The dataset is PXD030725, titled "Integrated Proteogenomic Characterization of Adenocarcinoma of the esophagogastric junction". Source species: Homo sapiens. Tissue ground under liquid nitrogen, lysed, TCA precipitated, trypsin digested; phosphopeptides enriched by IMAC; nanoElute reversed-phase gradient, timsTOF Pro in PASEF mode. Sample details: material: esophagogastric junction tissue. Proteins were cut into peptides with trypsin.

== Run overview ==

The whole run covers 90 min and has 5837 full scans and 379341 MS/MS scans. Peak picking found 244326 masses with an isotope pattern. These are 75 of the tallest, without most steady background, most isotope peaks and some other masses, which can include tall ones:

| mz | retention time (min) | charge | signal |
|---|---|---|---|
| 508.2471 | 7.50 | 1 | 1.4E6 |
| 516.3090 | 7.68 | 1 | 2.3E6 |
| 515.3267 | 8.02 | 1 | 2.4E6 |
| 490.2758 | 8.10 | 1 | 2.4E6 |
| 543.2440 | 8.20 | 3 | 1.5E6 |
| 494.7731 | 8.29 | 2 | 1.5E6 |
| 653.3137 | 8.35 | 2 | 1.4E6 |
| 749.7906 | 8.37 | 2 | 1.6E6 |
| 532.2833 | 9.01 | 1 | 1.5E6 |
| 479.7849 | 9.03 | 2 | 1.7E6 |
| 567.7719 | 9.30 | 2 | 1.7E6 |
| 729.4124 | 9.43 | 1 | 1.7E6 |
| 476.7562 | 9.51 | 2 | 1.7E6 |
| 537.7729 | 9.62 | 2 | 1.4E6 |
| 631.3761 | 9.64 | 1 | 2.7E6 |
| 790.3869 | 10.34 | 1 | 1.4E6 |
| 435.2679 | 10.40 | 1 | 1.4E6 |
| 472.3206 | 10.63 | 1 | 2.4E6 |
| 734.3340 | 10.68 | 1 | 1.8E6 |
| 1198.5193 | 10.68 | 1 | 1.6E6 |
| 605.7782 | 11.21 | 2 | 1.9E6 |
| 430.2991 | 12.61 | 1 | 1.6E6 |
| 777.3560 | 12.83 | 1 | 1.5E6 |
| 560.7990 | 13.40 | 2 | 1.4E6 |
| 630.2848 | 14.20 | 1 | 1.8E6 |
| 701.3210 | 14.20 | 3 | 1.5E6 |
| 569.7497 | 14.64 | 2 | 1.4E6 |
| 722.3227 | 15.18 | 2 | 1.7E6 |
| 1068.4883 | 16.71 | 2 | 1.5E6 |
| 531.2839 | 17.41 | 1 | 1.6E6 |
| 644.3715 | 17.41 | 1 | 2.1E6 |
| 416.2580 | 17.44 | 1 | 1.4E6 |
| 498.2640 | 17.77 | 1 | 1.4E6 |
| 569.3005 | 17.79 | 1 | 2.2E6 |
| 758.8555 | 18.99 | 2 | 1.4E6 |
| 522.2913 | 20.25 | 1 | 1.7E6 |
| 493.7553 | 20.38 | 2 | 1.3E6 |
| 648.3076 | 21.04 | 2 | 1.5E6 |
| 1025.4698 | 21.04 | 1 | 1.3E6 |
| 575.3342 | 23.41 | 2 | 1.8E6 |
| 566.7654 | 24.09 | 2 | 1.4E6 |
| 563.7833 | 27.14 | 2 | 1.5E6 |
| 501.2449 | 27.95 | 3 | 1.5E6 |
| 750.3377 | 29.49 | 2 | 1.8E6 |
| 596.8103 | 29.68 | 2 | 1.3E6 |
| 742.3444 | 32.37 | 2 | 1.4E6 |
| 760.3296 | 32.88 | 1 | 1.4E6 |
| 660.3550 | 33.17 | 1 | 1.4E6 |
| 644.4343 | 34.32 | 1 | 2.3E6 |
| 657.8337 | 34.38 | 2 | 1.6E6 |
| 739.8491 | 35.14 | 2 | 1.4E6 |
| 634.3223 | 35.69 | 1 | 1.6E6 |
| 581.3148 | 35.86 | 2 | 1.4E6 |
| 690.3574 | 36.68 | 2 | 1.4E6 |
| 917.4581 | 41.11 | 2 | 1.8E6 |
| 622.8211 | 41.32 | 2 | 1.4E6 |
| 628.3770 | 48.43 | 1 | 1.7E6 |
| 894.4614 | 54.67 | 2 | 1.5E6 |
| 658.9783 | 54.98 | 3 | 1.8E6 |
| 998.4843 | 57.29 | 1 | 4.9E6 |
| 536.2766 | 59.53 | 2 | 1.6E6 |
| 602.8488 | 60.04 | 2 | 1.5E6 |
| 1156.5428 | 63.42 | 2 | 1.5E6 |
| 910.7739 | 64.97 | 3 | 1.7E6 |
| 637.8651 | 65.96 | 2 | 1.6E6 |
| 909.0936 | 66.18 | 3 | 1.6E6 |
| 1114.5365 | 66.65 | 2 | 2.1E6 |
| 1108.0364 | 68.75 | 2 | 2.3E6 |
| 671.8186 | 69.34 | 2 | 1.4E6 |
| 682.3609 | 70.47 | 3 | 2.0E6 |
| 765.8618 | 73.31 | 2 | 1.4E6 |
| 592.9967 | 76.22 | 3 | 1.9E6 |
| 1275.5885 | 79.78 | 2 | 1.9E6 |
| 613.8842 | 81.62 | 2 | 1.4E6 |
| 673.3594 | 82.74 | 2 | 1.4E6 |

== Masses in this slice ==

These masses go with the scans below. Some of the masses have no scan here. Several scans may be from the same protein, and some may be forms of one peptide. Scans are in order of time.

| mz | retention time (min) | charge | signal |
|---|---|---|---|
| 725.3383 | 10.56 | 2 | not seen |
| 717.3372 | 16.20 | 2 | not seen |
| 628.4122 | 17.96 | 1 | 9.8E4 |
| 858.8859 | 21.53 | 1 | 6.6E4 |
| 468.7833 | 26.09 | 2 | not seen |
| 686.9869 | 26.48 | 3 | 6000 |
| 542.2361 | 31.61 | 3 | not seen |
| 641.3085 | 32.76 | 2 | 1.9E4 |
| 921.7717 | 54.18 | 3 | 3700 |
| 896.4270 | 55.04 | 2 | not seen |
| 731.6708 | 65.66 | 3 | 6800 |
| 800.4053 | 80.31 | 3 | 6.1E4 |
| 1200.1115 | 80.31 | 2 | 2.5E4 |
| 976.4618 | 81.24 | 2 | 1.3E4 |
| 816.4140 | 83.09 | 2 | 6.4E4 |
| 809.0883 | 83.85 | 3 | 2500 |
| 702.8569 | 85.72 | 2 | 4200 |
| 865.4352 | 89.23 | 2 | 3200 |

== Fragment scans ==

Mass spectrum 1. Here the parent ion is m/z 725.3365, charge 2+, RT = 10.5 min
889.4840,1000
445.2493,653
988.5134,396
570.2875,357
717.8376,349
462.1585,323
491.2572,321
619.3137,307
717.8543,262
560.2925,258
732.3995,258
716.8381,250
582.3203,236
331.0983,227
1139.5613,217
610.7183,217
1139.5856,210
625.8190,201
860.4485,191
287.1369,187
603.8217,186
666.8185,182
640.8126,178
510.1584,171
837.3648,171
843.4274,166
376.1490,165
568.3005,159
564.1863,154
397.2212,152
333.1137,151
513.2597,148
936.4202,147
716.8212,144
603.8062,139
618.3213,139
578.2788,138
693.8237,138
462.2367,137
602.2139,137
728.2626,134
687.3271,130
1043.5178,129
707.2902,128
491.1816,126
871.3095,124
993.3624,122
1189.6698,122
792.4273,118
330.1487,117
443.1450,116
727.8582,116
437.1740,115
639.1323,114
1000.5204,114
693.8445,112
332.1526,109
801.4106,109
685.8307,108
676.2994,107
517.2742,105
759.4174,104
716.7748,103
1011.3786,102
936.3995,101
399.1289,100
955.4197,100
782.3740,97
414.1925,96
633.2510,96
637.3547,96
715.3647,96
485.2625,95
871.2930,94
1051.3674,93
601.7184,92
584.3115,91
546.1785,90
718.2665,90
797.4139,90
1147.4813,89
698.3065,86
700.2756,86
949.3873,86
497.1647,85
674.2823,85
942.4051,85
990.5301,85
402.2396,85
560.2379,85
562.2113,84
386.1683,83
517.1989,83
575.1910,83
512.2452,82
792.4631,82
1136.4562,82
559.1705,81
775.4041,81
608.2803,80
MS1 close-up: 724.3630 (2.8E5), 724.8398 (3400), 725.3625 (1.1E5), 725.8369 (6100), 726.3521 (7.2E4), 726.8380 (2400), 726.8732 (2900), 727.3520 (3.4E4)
ID: M[Oxidation]NAEQQLQSTQR [0.90]
Fragment assignments: b4 (462.1585), y4 (491.2572), y5 (619.3137), b6-H2O (700.2756), y6-NH3 (715.3647), p-NH3^2+ (716.8212), y6 (732.3995), y7-NH3 (843.4274), y7 (860.4485), b8-NH3 (942.4051), y8 (988.5134)

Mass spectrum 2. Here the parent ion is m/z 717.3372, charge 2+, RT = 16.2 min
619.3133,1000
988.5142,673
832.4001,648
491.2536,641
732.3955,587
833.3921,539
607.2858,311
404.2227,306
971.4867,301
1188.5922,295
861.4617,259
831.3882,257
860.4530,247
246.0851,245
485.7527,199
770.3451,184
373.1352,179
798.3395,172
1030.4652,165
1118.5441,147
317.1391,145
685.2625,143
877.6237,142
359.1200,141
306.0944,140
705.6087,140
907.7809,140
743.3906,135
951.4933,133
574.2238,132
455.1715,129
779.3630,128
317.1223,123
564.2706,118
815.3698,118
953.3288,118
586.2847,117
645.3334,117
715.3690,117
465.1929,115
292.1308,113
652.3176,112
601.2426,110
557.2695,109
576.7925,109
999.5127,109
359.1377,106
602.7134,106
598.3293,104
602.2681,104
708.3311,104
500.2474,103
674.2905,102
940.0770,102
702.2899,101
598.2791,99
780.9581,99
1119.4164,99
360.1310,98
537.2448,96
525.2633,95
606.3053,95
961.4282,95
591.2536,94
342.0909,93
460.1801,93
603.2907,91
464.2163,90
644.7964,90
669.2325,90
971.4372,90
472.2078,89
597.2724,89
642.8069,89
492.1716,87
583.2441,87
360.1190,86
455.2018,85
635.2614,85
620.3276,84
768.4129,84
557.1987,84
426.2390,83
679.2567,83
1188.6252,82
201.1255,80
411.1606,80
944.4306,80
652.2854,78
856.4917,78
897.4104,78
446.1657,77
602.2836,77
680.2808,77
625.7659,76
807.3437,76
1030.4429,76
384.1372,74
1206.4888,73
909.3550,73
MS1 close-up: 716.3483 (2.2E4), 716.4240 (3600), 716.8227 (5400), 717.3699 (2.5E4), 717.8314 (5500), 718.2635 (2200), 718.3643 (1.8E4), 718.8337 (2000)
Relative to scan 1, this peptide measures about 16.00 Da lighter. Shared peaks include that scan's y4, y5, y6, y7 and y8. Shifted by that mass: scan 1's b4 to 446.1657.
ID: MNAEQQLQSTQR [0.99]
Fragment assignments: b2 (246.0851), b3 (317.1223), y3 (404.2227), b4 (446.1657), y8-H2O^2+ (485.7527), y4 (491.2536), b5-NH3 (557.1987), b5 (574.2238), y10-NH3^2+ (586.2847), y5-NH3 (602.2836), y5 (619.3133), y11-H2O^2+ (642.8069), a6 (674.2905), b6-NH3 (685.2625), b6 (702.2899), p-H2O^2+ (708.3311), y6-NH3 (715.3690), y6 (732.3955), b7-NH3 (798.3395), b7 (815.3698), y7 (860.4530), y7 isotope (861.4617), y8-NH3 (971.4867), y8 (988.5142), b9 (1030.4652), y10 (1188.5922)

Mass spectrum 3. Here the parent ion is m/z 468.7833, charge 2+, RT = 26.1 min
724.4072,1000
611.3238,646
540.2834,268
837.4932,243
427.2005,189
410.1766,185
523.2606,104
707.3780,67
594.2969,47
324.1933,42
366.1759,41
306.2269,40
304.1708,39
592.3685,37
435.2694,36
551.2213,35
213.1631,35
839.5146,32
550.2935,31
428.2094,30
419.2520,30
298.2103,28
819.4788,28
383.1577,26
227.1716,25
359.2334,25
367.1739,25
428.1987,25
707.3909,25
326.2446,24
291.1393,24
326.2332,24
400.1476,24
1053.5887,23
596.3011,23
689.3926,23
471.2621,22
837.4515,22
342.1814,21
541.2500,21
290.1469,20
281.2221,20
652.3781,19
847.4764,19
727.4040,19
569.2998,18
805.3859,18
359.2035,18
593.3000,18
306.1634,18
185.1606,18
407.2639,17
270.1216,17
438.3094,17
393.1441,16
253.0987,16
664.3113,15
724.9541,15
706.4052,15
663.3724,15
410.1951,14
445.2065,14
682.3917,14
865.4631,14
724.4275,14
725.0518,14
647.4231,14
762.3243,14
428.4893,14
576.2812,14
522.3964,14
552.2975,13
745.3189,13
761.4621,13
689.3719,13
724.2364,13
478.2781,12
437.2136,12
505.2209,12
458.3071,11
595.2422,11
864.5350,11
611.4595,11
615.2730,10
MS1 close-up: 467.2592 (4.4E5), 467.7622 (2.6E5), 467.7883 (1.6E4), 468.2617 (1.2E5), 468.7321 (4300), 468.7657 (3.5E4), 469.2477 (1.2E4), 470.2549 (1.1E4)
ID: VLLALHDR [0.99]
Fragment assignments: b2 (213.1631), y2 (290.1469), internal LLA (298.2103), y5^2+ (306.1634), b3 (326.2446), internal LHD (366.1759), y3-NH3 (410.1766), y7^2+ (419.2520), y3 (427.2005), internal LALH (435.2694), internal ALHD (437.2136), y4-NH3 (523.2606), y4 (540.2834), y5-NH3 (594.2969), y5 (611.3238), b6 (647.4231), y6-H2O (706.4052), y6-NH3 (707.3780), y6 (724.4072), y7-H2O (819.4788), y7 (837.4932)

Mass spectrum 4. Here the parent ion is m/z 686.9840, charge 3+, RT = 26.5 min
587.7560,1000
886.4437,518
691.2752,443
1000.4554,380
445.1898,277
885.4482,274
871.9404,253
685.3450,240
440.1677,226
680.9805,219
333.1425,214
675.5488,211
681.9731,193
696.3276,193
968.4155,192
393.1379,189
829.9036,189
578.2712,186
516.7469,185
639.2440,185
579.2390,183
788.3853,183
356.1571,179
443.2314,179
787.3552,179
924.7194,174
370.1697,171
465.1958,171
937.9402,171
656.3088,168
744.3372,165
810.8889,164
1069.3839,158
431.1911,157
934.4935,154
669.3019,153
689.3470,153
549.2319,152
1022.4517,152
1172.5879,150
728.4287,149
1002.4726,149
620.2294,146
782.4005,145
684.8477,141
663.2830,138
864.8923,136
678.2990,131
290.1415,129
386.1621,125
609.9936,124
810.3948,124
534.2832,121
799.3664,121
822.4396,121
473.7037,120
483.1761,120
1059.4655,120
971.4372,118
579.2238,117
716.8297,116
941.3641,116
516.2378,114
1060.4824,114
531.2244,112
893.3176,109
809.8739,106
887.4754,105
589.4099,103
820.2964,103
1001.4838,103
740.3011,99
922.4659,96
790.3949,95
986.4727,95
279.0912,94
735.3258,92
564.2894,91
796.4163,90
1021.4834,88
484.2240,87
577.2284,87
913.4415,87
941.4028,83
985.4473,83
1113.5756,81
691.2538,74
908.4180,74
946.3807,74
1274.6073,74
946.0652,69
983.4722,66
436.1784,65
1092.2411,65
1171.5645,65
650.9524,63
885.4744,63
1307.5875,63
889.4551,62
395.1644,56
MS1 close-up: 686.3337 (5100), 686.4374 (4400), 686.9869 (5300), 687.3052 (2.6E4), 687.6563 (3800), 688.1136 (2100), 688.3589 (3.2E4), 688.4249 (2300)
ID: HAC[Carbamidomethyl]AHNPTGIDPTPEQWK [0.99]
Fragment assignments: internal NPTG (370.1697), b8-H2O^2+ (436.1784), b4 (440.1677), y7^2+ (443.2314), b8^2+ (445.1898), b9-NH3^2+ (465.1958), b9^2+ (473.7037), internal C[Carbamidomethyl]AHN (483.1761), a5 (549.2319), b5 (577.2284), b11-NH3^2+ (579.2390), b11^2+ (587.7560), b13-NH3^2+ (678.2990), p-H2O^3+ (680.9805), y12^2+ (684.8477), b6 (691.2752), b14^2+ (735.3258), y6 (788.3853), y14^2+ (810.3948), y7 (885.4482), b9 (946.3807), y8 (1000.4554), b10 (1059.4655), y9 (1113.5756)

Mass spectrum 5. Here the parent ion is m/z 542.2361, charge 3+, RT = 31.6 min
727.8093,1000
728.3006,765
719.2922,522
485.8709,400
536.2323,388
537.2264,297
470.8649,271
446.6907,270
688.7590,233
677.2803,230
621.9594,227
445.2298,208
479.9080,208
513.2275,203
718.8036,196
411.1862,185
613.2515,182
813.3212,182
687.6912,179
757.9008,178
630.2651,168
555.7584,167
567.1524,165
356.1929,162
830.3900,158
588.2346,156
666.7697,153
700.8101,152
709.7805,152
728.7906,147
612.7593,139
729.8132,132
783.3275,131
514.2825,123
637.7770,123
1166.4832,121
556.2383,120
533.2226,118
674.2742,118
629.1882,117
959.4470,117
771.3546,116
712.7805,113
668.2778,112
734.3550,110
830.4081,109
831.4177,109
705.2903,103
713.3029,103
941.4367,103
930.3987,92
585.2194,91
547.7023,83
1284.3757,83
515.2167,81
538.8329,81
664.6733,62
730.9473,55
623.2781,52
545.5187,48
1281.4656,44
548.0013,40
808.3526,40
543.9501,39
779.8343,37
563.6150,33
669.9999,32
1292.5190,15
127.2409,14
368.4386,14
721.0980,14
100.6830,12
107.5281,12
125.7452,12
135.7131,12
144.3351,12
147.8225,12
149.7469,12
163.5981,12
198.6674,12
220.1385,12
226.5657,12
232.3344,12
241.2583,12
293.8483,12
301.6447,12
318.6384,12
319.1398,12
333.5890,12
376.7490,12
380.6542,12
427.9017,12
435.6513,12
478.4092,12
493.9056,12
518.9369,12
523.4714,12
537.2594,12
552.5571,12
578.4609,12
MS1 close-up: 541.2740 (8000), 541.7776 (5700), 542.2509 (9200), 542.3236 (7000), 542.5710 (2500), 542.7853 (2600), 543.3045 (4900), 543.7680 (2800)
ID: no confident match

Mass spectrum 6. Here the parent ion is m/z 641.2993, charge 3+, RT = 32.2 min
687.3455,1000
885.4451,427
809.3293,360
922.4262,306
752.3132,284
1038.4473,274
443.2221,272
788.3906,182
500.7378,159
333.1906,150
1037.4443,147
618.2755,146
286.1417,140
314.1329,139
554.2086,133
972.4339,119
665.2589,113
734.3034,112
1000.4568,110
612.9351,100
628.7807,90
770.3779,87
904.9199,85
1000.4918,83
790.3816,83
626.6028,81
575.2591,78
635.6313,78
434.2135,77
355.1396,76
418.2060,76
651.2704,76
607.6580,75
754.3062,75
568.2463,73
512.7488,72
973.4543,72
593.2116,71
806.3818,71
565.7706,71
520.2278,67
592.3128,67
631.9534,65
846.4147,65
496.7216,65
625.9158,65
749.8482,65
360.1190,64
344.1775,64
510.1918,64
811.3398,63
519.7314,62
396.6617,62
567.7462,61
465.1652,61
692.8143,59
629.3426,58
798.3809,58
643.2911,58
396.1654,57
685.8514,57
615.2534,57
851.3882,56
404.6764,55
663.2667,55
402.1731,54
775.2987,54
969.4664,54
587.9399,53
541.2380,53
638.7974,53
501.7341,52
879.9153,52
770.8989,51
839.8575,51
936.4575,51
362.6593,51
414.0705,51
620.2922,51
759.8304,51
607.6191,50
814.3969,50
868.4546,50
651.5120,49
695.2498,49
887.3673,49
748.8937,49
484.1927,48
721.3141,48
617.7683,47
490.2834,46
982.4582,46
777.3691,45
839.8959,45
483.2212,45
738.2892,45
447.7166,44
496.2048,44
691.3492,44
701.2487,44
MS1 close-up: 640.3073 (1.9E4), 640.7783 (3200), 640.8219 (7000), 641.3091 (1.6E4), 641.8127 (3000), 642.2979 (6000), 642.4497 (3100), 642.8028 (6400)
Relative to scan 4, this peptide measures about 137.05 Da lighter. The peaks in common include scan 4's y6, y7, y7^2+ and y8. Moved by the same mass: scan 4's b6 to 554.2086 (b5 here), b9 to 809.3293 (b8 here), b10 to 922.4262 (b9 here).
ID: AC[Carbamidomethyl]AHNPTGIDPTPEQWK [0.99]
Fragment assignments: internal DPT (314.1329), y2 (333.1906), y5^2+ (344.1775), b8-H2O^2+ (396.1654), b8-NH3^2+ (396.6617), y7-H2O^2+ (434.2135), y7^2+ (443.2221), y8^2+ (500.7378), internal PEQW (541.2380), b5 (554.2086), b11^2+ (567.7462), b11^2+ isotope (568.2463), b12^2+ (618.2755), p-NH3^3+ (635.6313), b6 (651.2704), y5 (687.3455), b7-H2O (734.3034), b7 (752.3132), y6-H2O (770.3779), y6 (788.3906), b8 (809.3293), y7 (885.4451), b9 (922.4262), y8-H2O (982.4582), y8 (1000.4568), b10 (1037.4443)

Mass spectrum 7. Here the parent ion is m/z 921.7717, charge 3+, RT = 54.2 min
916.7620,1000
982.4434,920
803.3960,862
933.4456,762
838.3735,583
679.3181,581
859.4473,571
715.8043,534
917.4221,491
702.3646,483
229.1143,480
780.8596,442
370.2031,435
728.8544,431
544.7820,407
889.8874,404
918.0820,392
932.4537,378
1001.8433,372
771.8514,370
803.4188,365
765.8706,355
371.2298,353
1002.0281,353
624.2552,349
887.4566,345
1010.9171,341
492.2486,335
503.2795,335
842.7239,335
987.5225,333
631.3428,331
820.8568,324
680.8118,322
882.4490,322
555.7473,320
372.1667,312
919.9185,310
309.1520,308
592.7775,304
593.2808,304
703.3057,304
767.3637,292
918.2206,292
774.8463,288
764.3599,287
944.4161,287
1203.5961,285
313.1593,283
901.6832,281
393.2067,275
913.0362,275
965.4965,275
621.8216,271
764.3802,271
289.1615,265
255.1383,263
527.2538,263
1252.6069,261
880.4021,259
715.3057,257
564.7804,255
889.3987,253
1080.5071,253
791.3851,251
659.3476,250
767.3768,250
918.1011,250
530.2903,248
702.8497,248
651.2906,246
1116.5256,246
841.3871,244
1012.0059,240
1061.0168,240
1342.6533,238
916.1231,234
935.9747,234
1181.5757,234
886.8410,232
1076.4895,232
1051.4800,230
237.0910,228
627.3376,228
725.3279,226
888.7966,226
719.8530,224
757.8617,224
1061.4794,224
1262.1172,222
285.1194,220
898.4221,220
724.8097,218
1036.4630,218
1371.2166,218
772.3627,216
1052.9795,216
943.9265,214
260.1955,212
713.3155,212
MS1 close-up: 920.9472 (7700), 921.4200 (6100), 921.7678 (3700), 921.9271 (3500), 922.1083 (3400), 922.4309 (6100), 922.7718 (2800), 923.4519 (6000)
ID: IEC[Carbamidomethyl]LQGDRDLC[Carbamidomethyl]SLDTQDLQDQLK [0.90]
Fragment assignments: y2 (260.1955), y3-NH3 (371.2298), y4 (503.2795), y9^2+ (544.7820), y10-H2O^2+ (593.2808), y5 (631.3428), b11^2+ (680.8118), y12^2+ (702.3646), b12-H2O^2+ (715.3057), b12-NH3^2+ (715.8043), b13-H2O^2+ (771.8514), b13-NH3^2+ (772.3627), b13^2+ (780.8596), b14^2+ (838.3735), y7 (859.4473), b15-NH3^2+ (880.4021), b16-H2O^2+ (943.9265), b16-NH3^2+ (944.4161), y8 (987.5225), y18-H2O^2+ (1051.4800), y10 (1203.5961)

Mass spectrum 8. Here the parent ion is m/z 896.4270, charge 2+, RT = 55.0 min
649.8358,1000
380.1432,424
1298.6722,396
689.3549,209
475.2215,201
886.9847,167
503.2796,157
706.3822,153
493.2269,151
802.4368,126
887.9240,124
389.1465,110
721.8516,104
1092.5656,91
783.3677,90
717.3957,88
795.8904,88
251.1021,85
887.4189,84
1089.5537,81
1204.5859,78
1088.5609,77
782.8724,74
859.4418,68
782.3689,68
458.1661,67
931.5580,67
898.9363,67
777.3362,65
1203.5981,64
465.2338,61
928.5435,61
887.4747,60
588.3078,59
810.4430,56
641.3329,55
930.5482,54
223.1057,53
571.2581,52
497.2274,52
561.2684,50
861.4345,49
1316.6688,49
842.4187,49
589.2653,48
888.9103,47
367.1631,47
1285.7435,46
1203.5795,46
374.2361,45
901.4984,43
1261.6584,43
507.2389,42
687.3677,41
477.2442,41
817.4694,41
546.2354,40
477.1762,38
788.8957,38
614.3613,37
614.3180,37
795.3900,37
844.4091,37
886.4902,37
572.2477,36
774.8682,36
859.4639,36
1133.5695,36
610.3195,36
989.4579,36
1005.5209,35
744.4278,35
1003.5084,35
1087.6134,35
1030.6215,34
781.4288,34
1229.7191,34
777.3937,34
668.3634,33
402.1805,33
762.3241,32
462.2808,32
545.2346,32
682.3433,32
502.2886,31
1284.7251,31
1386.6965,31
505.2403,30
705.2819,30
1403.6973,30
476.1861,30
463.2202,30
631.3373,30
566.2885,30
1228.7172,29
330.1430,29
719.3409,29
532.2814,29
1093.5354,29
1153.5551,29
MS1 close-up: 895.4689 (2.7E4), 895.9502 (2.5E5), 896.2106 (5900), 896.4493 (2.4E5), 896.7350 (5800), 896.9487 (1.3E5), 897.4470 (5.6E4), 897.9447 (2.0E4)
Compared with scan 7, this peptide measures about 971.45 Da lighter. Shared peaks include scan 7's y4, y5, y7 and y10.
ID: DLC[Carbamidomethyl]SLDTQDLQDQLK [0.99]
Fragment assignments: b3 (389.1465), b4-H2O (458.1661), b4 (476.1861), y4 (503.2796), a5 (561.2684), b5-H2O (571.2581), b5 (589.2653), y5-NH3 (614.3180), y5 (631.3373), y11-H2O^2+ (649.8358), y6 (744.4278), y13^2+ (782.3689), y13^2+ isotope (782.8724), y13^2+ 2nd isotope (783.3677), y7-NH3 (842.4187), y7 (859.4418), p-H2O^2+ (887.4189), p-NH3^2+ (887.9240), y9 (1088.5609), y10 (1203.5795), y11-H2O (1298.6722), y11 (1316.6688), y12-NH3 (1386.6965), y12 (1403.6973)

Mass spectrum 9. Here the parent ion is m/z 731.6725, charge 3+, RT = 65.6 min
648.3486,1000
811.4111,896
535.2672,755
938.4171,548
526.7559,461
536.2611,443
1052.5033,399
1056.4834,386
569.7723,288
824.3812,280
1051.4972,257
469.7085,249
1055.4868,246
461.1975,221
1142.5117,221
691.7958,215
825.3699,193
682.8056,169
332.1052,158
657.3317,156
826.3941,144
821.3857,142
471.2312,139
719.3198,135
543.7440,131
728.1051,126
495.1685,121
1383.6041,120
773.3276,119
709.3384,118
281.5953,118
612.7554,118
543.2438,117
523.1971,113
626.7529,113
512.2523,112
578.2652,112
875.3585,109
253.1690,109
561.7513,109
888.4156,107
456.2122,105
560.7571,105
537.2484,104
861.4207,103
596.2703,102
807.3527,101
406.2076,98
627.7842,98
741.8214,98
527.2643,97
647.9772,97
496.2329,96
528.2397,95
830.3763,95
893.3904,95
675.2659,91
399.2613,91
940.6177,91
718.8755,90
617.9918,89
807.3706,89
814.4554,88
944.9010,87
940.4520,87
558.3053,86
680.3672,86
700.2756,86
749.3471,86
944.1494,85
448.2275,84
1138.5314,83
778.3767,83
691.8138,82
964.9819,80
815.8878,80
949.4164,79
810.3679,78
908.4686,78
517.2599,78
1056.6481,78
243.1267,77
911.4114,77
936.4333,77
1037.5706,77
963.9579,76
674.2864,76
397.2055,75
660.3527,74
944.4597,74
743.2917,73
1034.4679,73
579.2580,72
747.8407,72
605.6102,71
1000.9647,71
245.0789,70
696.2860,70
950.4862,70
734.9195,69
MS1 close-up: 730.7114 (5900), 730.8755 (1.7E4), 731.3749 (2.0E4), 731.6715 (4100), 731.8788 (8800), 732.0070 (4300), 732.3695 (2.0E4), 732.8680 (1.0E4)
ID: ELHSELDNLSDEYLSC[Carbamidomethyl]LR [0.99]
Fragment assignments: internal SDE (332.1052), y6-H2O^2+ (397.2055), y6^2+ (406.2076), y3 (448.2275), b8-NH3^2+ (461.1975), b8^2+ (469.7085), internal SDEY (495.1685), y4-H2O (517.2599), y8^2+ (528.2397), y4 (535.2672), b10-H2O^2+ (560.7571), b10^2+ (569.7723), b5-H2O (578.2652), b5 (596.2703), y5 (648.3486), b12-H2O^2+ (682.8056), b12^2+ (691.8138), b6 (709.3384), b13^2+ (773.3276), y6 (811.4111), b7 (824.3812), b8 (938.4171), y7 (940.4520), b16-NH3^2+ (944.9010), b17-H2O^2+ (1000.9647), b9-NH3 (1034.4679), b9 (1051.4972), y8 (1055.4868), b10 (1138.5314), y9 (1142.5117)

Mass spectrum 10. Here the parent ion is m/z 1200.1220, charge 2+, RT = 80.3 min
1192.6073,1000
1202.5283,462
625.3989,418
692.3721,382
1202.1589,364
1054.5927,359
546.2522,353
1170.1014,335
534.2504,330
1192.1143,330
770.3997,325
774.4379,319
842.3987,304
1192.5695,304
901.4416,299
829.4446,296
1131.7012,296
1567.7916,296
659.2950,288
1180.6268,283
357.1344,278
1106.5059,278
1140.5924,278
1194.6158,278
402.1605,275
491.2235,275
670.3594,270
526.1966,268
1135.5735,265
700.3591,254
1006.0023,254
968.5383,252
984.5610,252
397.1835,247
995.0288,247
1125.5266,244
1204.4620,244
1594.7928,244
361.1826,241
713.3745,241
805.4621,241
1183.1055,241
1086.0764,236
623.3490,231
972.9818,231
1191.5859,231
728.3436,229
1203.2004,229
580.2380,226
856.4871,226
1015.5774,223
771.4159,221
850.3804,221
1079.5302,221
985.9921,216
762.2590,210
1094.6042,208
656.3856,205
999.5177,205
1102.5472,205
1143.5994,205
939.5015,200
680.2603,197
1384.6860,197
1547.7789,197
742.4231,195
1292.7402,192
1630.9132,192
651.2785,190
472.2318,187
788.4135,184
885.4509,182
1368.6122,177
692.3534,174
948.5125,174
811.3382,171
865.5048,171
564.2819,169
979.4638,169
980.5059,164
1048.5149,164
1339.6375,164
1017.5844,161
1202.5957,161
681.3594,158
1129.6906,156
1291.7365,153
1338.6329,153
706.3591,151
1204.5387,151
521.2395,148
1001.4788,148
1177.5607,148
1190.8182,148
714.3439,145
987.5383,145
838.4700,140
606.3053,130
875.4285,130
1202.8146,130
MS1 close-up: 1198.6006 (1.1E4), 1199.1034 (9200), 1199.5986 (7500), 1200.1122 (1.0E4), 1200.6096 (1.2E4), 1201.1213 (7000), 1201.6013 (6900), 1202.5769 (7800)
ID: IANDNSLNHEYLPILGLAEFR [0.90]
Fragment assignments: y6 (692.3721), a7 (700.3591), b7 (728.3436), y7 (805.4621), b8 (842.3987), b17^2+ (939.5015), b9 (979.4638), y9 (1015.5774), y20^2+ (1143.5994), p-NH3^2+ (1191.5859), y11 (1291.7365), y11 isotope (1292.7402), b14 (1594.7928)

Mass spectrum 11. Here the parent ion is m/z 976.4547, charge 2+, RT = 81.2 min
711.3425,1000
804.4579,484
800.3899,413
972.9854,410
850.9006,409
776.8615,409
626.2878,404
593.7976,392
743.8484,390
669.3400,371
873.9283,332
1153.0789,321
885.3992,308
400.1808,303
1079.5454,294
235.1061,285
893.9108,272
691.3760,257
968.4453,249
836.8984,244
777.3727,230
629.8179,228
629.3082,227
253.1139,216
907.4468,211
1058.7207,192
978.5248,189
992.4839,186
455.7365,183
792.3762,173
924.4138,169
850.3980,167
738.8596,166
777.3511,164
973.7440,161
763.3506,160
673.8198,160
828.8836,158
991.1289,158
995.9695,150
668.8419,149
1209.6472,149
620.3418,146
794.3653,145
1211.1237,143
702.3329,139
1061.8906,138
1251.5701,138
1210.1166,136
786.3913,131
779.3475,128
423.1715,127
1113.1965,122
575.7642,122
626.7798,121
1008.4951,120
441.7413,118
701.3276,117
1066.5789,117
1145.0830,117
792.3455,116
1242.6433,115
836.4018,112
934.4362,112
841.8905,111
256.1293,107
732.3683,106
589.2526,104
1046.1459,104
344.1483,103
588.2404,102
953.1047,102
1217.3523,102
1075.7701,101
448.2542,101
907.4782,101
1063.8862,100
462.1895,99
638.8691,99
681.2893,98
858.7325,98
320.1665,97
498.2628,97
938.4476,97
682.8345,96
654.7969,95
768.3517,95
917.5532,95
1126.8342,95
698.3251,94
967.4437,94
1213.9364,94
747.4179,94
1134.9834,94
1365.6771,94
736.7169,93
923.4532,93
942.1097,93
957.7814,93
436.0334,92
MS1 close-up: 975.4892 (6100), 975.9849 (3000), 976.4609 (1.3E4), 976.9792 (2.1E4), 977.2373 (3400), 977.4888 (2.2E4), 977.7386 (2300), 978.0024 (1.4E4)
ID: TPGTWNHITDQIGMFSF [0.99]
Fragment assignments: y2-H2O (235.1061), y2 (253.1139), b3 (256.1293), y3 (400.1808), internal GMFS (423.1715), y5 (588.2404), b11^2+ (626.2878), b12-H2O^2+ (673.8198), b12^2+ (682.8345), y6 (701.3276), b13-H2O^2+ (702.3329), b13^2+ (711.3425), b14-NH3^2+ (768.3517), b14^2+ (776.8615), b7 (794.3653), b15-NH3^2+ (841.8905), b15^2+ (850.3980), b16-NH3^2+ (885.3992), b16^2+ (893.9108), b8 (907.4468), p-H2O^2+ (967.4437), b9 (1008.4951), b11 (1251.5701)

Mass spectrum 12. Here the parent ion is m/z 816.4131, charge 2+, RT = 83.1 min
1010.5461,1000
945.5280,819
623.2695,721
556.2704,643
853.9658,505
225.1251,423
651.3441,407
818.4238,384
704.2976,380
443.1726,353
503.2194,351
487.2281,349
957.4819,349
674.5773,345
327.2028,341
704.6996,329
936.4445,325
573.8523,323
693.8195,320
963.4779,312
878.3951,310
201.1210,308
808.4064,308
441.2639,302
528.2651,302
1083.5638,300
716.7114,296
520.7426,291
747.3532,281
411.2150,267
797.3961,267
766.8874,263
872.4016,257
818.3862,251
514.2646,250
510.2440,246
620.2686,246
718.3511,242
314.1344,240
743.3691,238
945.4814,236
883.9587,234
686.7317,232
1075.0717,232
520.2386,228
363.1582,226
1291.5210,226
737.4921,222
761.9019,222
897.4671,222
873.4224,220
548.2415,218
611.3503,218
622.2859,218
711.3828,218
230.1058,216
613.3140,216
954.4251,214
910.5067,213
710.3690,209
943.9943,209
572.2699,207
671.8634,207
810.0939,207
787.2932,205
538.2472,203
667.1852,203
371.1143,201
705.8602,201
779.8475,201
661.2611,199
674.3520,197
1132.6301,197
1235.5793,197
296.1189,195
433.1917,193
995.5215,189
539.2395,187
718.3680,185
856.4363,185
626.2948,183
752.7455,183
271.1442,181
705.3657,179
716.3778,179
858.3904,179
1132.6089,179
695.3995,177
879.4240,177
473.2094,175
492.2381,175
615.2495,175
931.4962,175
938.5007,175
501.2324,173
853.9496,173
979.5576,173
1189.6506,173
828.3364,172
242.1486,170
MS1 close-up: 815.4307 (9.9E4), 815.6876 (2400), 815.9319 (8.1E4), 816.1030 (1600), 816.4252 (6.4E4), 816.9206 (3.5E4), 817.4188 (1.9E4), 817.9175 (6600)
ID: not identified

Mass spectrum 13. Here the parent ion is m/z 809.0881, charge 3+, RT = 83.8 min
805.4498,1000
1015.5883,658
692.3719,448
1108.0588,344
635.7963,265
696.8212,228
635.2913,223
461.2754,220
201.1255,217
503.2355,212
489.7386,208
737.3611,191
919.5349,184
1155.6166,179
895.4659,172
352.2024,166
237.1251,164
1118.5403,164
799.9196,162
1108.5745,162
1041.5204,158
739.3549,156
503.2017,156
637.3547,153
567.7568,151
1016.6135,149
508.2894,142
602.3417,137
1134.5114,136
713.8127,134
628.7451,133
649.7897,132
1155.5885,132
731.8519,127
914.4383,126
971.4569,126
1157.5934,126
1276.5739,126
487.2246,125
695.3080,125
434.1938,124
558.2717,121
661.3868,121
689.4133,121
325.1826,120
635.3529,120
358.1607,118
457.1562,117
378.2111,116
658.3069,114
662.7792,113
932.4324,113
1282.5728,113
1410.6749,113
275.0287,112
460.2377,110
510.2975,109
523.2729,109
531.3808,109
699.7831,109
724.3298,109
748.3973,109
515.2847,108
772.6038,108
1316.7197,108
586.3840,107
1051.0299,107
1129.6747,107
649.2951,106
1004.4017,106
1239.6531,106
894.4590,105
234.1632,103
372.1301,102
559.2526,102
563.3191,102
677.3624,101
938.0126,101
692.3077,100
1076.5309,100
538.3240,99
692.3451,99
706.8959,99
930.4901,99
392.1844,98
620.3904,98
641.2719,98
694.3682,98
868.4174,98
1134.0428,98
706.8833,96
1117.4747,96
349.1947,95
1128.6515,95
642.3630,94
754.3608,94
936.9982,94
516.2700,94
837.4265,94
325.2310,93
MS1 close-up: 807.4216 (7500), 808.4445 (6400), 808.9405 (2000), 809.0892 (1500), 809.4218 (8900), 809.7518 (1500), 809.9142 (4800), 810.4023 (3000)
Against scan 10, this peptide measures about 26.01 Da heavier. Recurring here: that scan's y6, y7 and y9. Shifted by that mass: scan 10's b7 to 754.3608, b8 to 868.4174.
ID: [Delta:H(2)C(2)]-IANDNSLNHEYLPILGLAEFR [0.85]
Fragment assignments: b3 (325.1826), y3-NH3 (434.1938), b9^2+ (503.2355), y9^2+ (508.2894), b10-NH3^2+ (559.2526), b10^2+ (567.7568), y5 (635.3529), y11-H2O^2+ (637.3547), b11^2+ (649.2951), y6 (692.3719), b12-H2O^2+ (696.8212), b7-NH3 (737.3611), b7 (754.3608), y7 (805.4498), b8 (868.4174), y9 (1015.5883), y18^2+ (1051.0299), y19^2+ (1108.0588), b10-NH3 (1117.4747), y10 (1128.6515), b10 (1134.5114), b12 (1410.6749)

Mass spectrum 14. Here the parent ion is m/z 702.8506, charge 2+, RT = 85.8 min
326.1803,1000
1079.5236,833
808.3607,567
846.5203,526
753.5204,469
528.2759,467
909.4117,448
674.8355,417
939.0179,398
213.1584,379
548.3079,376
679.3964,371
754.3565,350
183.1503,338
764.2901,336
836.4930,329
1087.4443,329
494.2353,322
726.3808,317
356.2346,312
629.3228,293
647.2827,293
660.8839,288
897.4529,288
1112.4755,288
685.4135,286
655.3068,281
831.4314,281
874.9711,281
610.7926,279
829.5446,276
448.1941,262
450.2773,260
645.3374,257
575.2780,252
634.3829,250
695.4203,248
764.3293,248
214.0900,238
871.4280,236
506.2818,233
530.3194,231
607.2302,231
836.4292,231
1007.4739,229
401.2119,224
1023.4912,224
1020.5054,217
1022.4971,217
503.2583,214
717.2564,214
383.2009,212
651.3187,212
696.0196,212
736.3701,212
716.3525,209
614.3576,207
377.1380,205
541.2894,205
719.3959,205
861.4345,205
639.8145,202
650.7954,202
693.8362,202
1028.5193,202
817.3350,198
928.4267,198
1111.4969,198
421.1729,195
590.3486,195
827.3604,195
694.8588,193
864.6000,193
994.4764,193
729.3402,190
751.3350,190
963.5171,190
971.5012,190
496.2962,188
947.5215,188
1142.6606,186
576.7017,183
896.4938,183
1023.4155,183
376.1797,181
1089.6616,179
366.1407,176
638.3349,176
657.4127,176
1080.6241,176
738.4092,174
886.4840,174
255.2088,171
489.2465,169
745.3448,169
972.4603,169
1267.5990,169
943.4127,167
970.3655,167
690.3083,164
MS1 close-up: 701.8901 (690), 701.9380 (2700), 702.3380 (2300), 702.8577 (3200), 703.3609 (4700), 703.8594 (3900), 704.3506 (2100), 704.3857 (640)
ID: [Delta:H(2)C(2)]-LWGLTEMFPER [0.80]
Fragment assignments: b2 (326.1803), b3 (383.2009), y3 (401.2119), b4 (496.2962), p-H2O^2+ (693.8362), b6 (726.3808), y6 (808.3607), y7 (909.4117), y8 (1022.4971), y9 (1079.5236)

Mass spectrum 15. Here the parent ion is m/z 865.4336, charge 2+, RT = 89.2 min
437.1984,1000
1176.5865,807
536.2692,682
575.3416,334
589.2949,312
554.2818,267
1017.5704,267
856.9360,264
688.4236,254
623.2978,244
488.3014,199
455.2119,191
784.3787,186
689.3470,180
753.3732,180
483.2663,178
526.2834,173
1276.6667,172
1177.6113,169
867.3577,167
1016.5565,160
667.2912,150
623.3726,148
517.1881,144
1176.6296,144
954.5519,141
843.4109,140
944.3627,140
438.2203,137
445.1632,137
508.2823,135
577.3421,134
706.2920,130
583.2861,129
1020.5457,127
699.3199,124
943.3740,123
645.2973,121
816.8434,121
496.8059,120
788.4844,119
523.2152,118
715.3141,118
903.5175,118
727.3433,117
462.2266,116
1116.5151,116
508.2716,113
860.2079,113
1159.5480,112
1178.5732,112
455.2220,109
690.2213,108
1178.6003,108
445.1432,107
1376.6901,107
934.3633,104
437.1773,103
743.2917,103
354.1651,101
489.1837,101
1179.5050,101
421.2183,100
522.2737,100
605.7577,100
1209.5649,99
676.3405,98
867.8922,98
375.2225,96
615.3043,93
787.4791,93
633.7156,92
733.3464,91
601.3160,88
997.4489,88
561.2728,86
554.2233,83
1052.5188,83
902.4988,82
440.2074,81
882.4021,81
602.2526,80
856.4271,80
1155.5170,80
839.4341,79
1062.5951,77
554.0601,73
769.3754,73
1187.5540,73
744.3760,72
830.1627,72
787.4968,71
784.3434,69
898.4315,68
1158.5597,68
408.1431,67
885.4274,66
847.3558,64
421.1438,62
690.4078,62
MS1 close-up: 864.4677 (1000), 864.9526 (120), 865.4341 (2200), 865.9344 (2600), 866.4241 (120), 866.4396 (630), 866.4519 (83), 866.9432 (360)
ID: [Glu->pyro-Glu]-ELETVC[Carbamidomethyl]NDVLSLLDK [0.75]
Fragment assignments: b3 (354.1651), y3 (375.2225), b4-H2O (437.1984), b4 (455.2119), y4 (488.3014), a5 (526.2834), b5-H2O (536.2692), b5 (554.2818), y5 (575.3416), y6 (688.4236), y13-H2O^2+ (744.3760), y13^2+ (753.3732), y7 (787.4968), p-H2O^2+ (856.4271), p-NH3^2+ (856.9360), b8 (943.3740), y9 (1016.5565), b10 (1155.5170), y10-H2O (1158.5597), y10-NH3 (1159.5480), y10 (1176.5865), y12 (1376.6901)

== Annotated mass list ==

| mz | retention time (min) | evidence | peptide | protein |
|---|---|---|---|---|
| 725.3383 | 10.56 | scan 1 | M[Oxidation]NAEQQLQSTQR | TRAF3IP3 |
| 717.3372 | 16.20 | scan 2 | MNAEQQLQSTQR | TRAF3IP3 |
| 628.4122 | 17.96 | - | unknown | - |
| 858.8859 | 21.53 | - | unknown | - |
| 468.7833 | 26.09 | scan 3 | VLLALHDR | ASH2L |
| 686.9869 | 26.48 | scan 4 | HAC[Carbamidomethyl]AHNPTGIDPTPEQWK | GOT1 |
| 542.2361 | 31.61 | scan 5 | unknown | - |
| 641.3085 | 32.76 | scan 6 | AC[Carbamidomethyl]AHNPTGIDPTPEQWK | GOT1 |
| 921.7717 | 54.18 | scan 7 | IEC[Carbamidomethyl]LQGDRDLC[Carbamidomethyl]SLDTQDLQDQLK | TRAF3IP3 |
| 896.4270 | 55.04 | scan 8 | DLC[Carbamidomethyl]SLDTQDLQDQLK | TRAF3IP3 |
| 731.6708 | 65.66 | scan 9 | ELHSELDNLSDEYLSC[Carbamidomethyl]LR | TRAF3IP3 |
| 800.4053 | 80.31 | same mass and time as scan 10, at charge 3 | IANDNSLNHEYLPILGLAEFR | GOT1 |
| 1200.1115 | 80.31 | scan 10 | IANDNSLNHEYLPILGLAEFR | GOT1 |
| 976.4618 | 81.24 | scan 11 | TPGTWNHITDQIGMFSF | GOT1 |
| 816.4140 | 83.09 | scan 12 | unknown | - |
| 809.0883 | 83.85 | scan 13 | [Delta:H(2)C(2)]-IANDNSLNHEYLPILGLAEFR | GOT1 |
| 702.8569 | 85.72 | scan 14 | [Delta:H(2)C(2)]-LWGLTEMFPER (uncertain) | TOMM22, if the peptide is right |
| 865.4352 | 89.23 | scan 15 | [Glu->pyro-Glu]-ELETVC[Carbamidomethyl]NDVLSLLDK (uncertain) | YWHAH, if the peptide is right |

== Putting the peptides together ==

- Scans 1, 2, 7, 8 and 9: 4 peptides of TRAF3-interacting JNK-activating modulator (TRAF3IP3, Q9Y228). These scans cover residues 295-306, 378-400 and 486-503 of its 551 residues.
- Scans 4, 6, 10, 11 and 13: 4 peptides of Aspartate aminotransferase, cytoplasmic (GOT1, P17174). These scans cover residues 61-81, 190-207 and 347-363 of its 413 residues.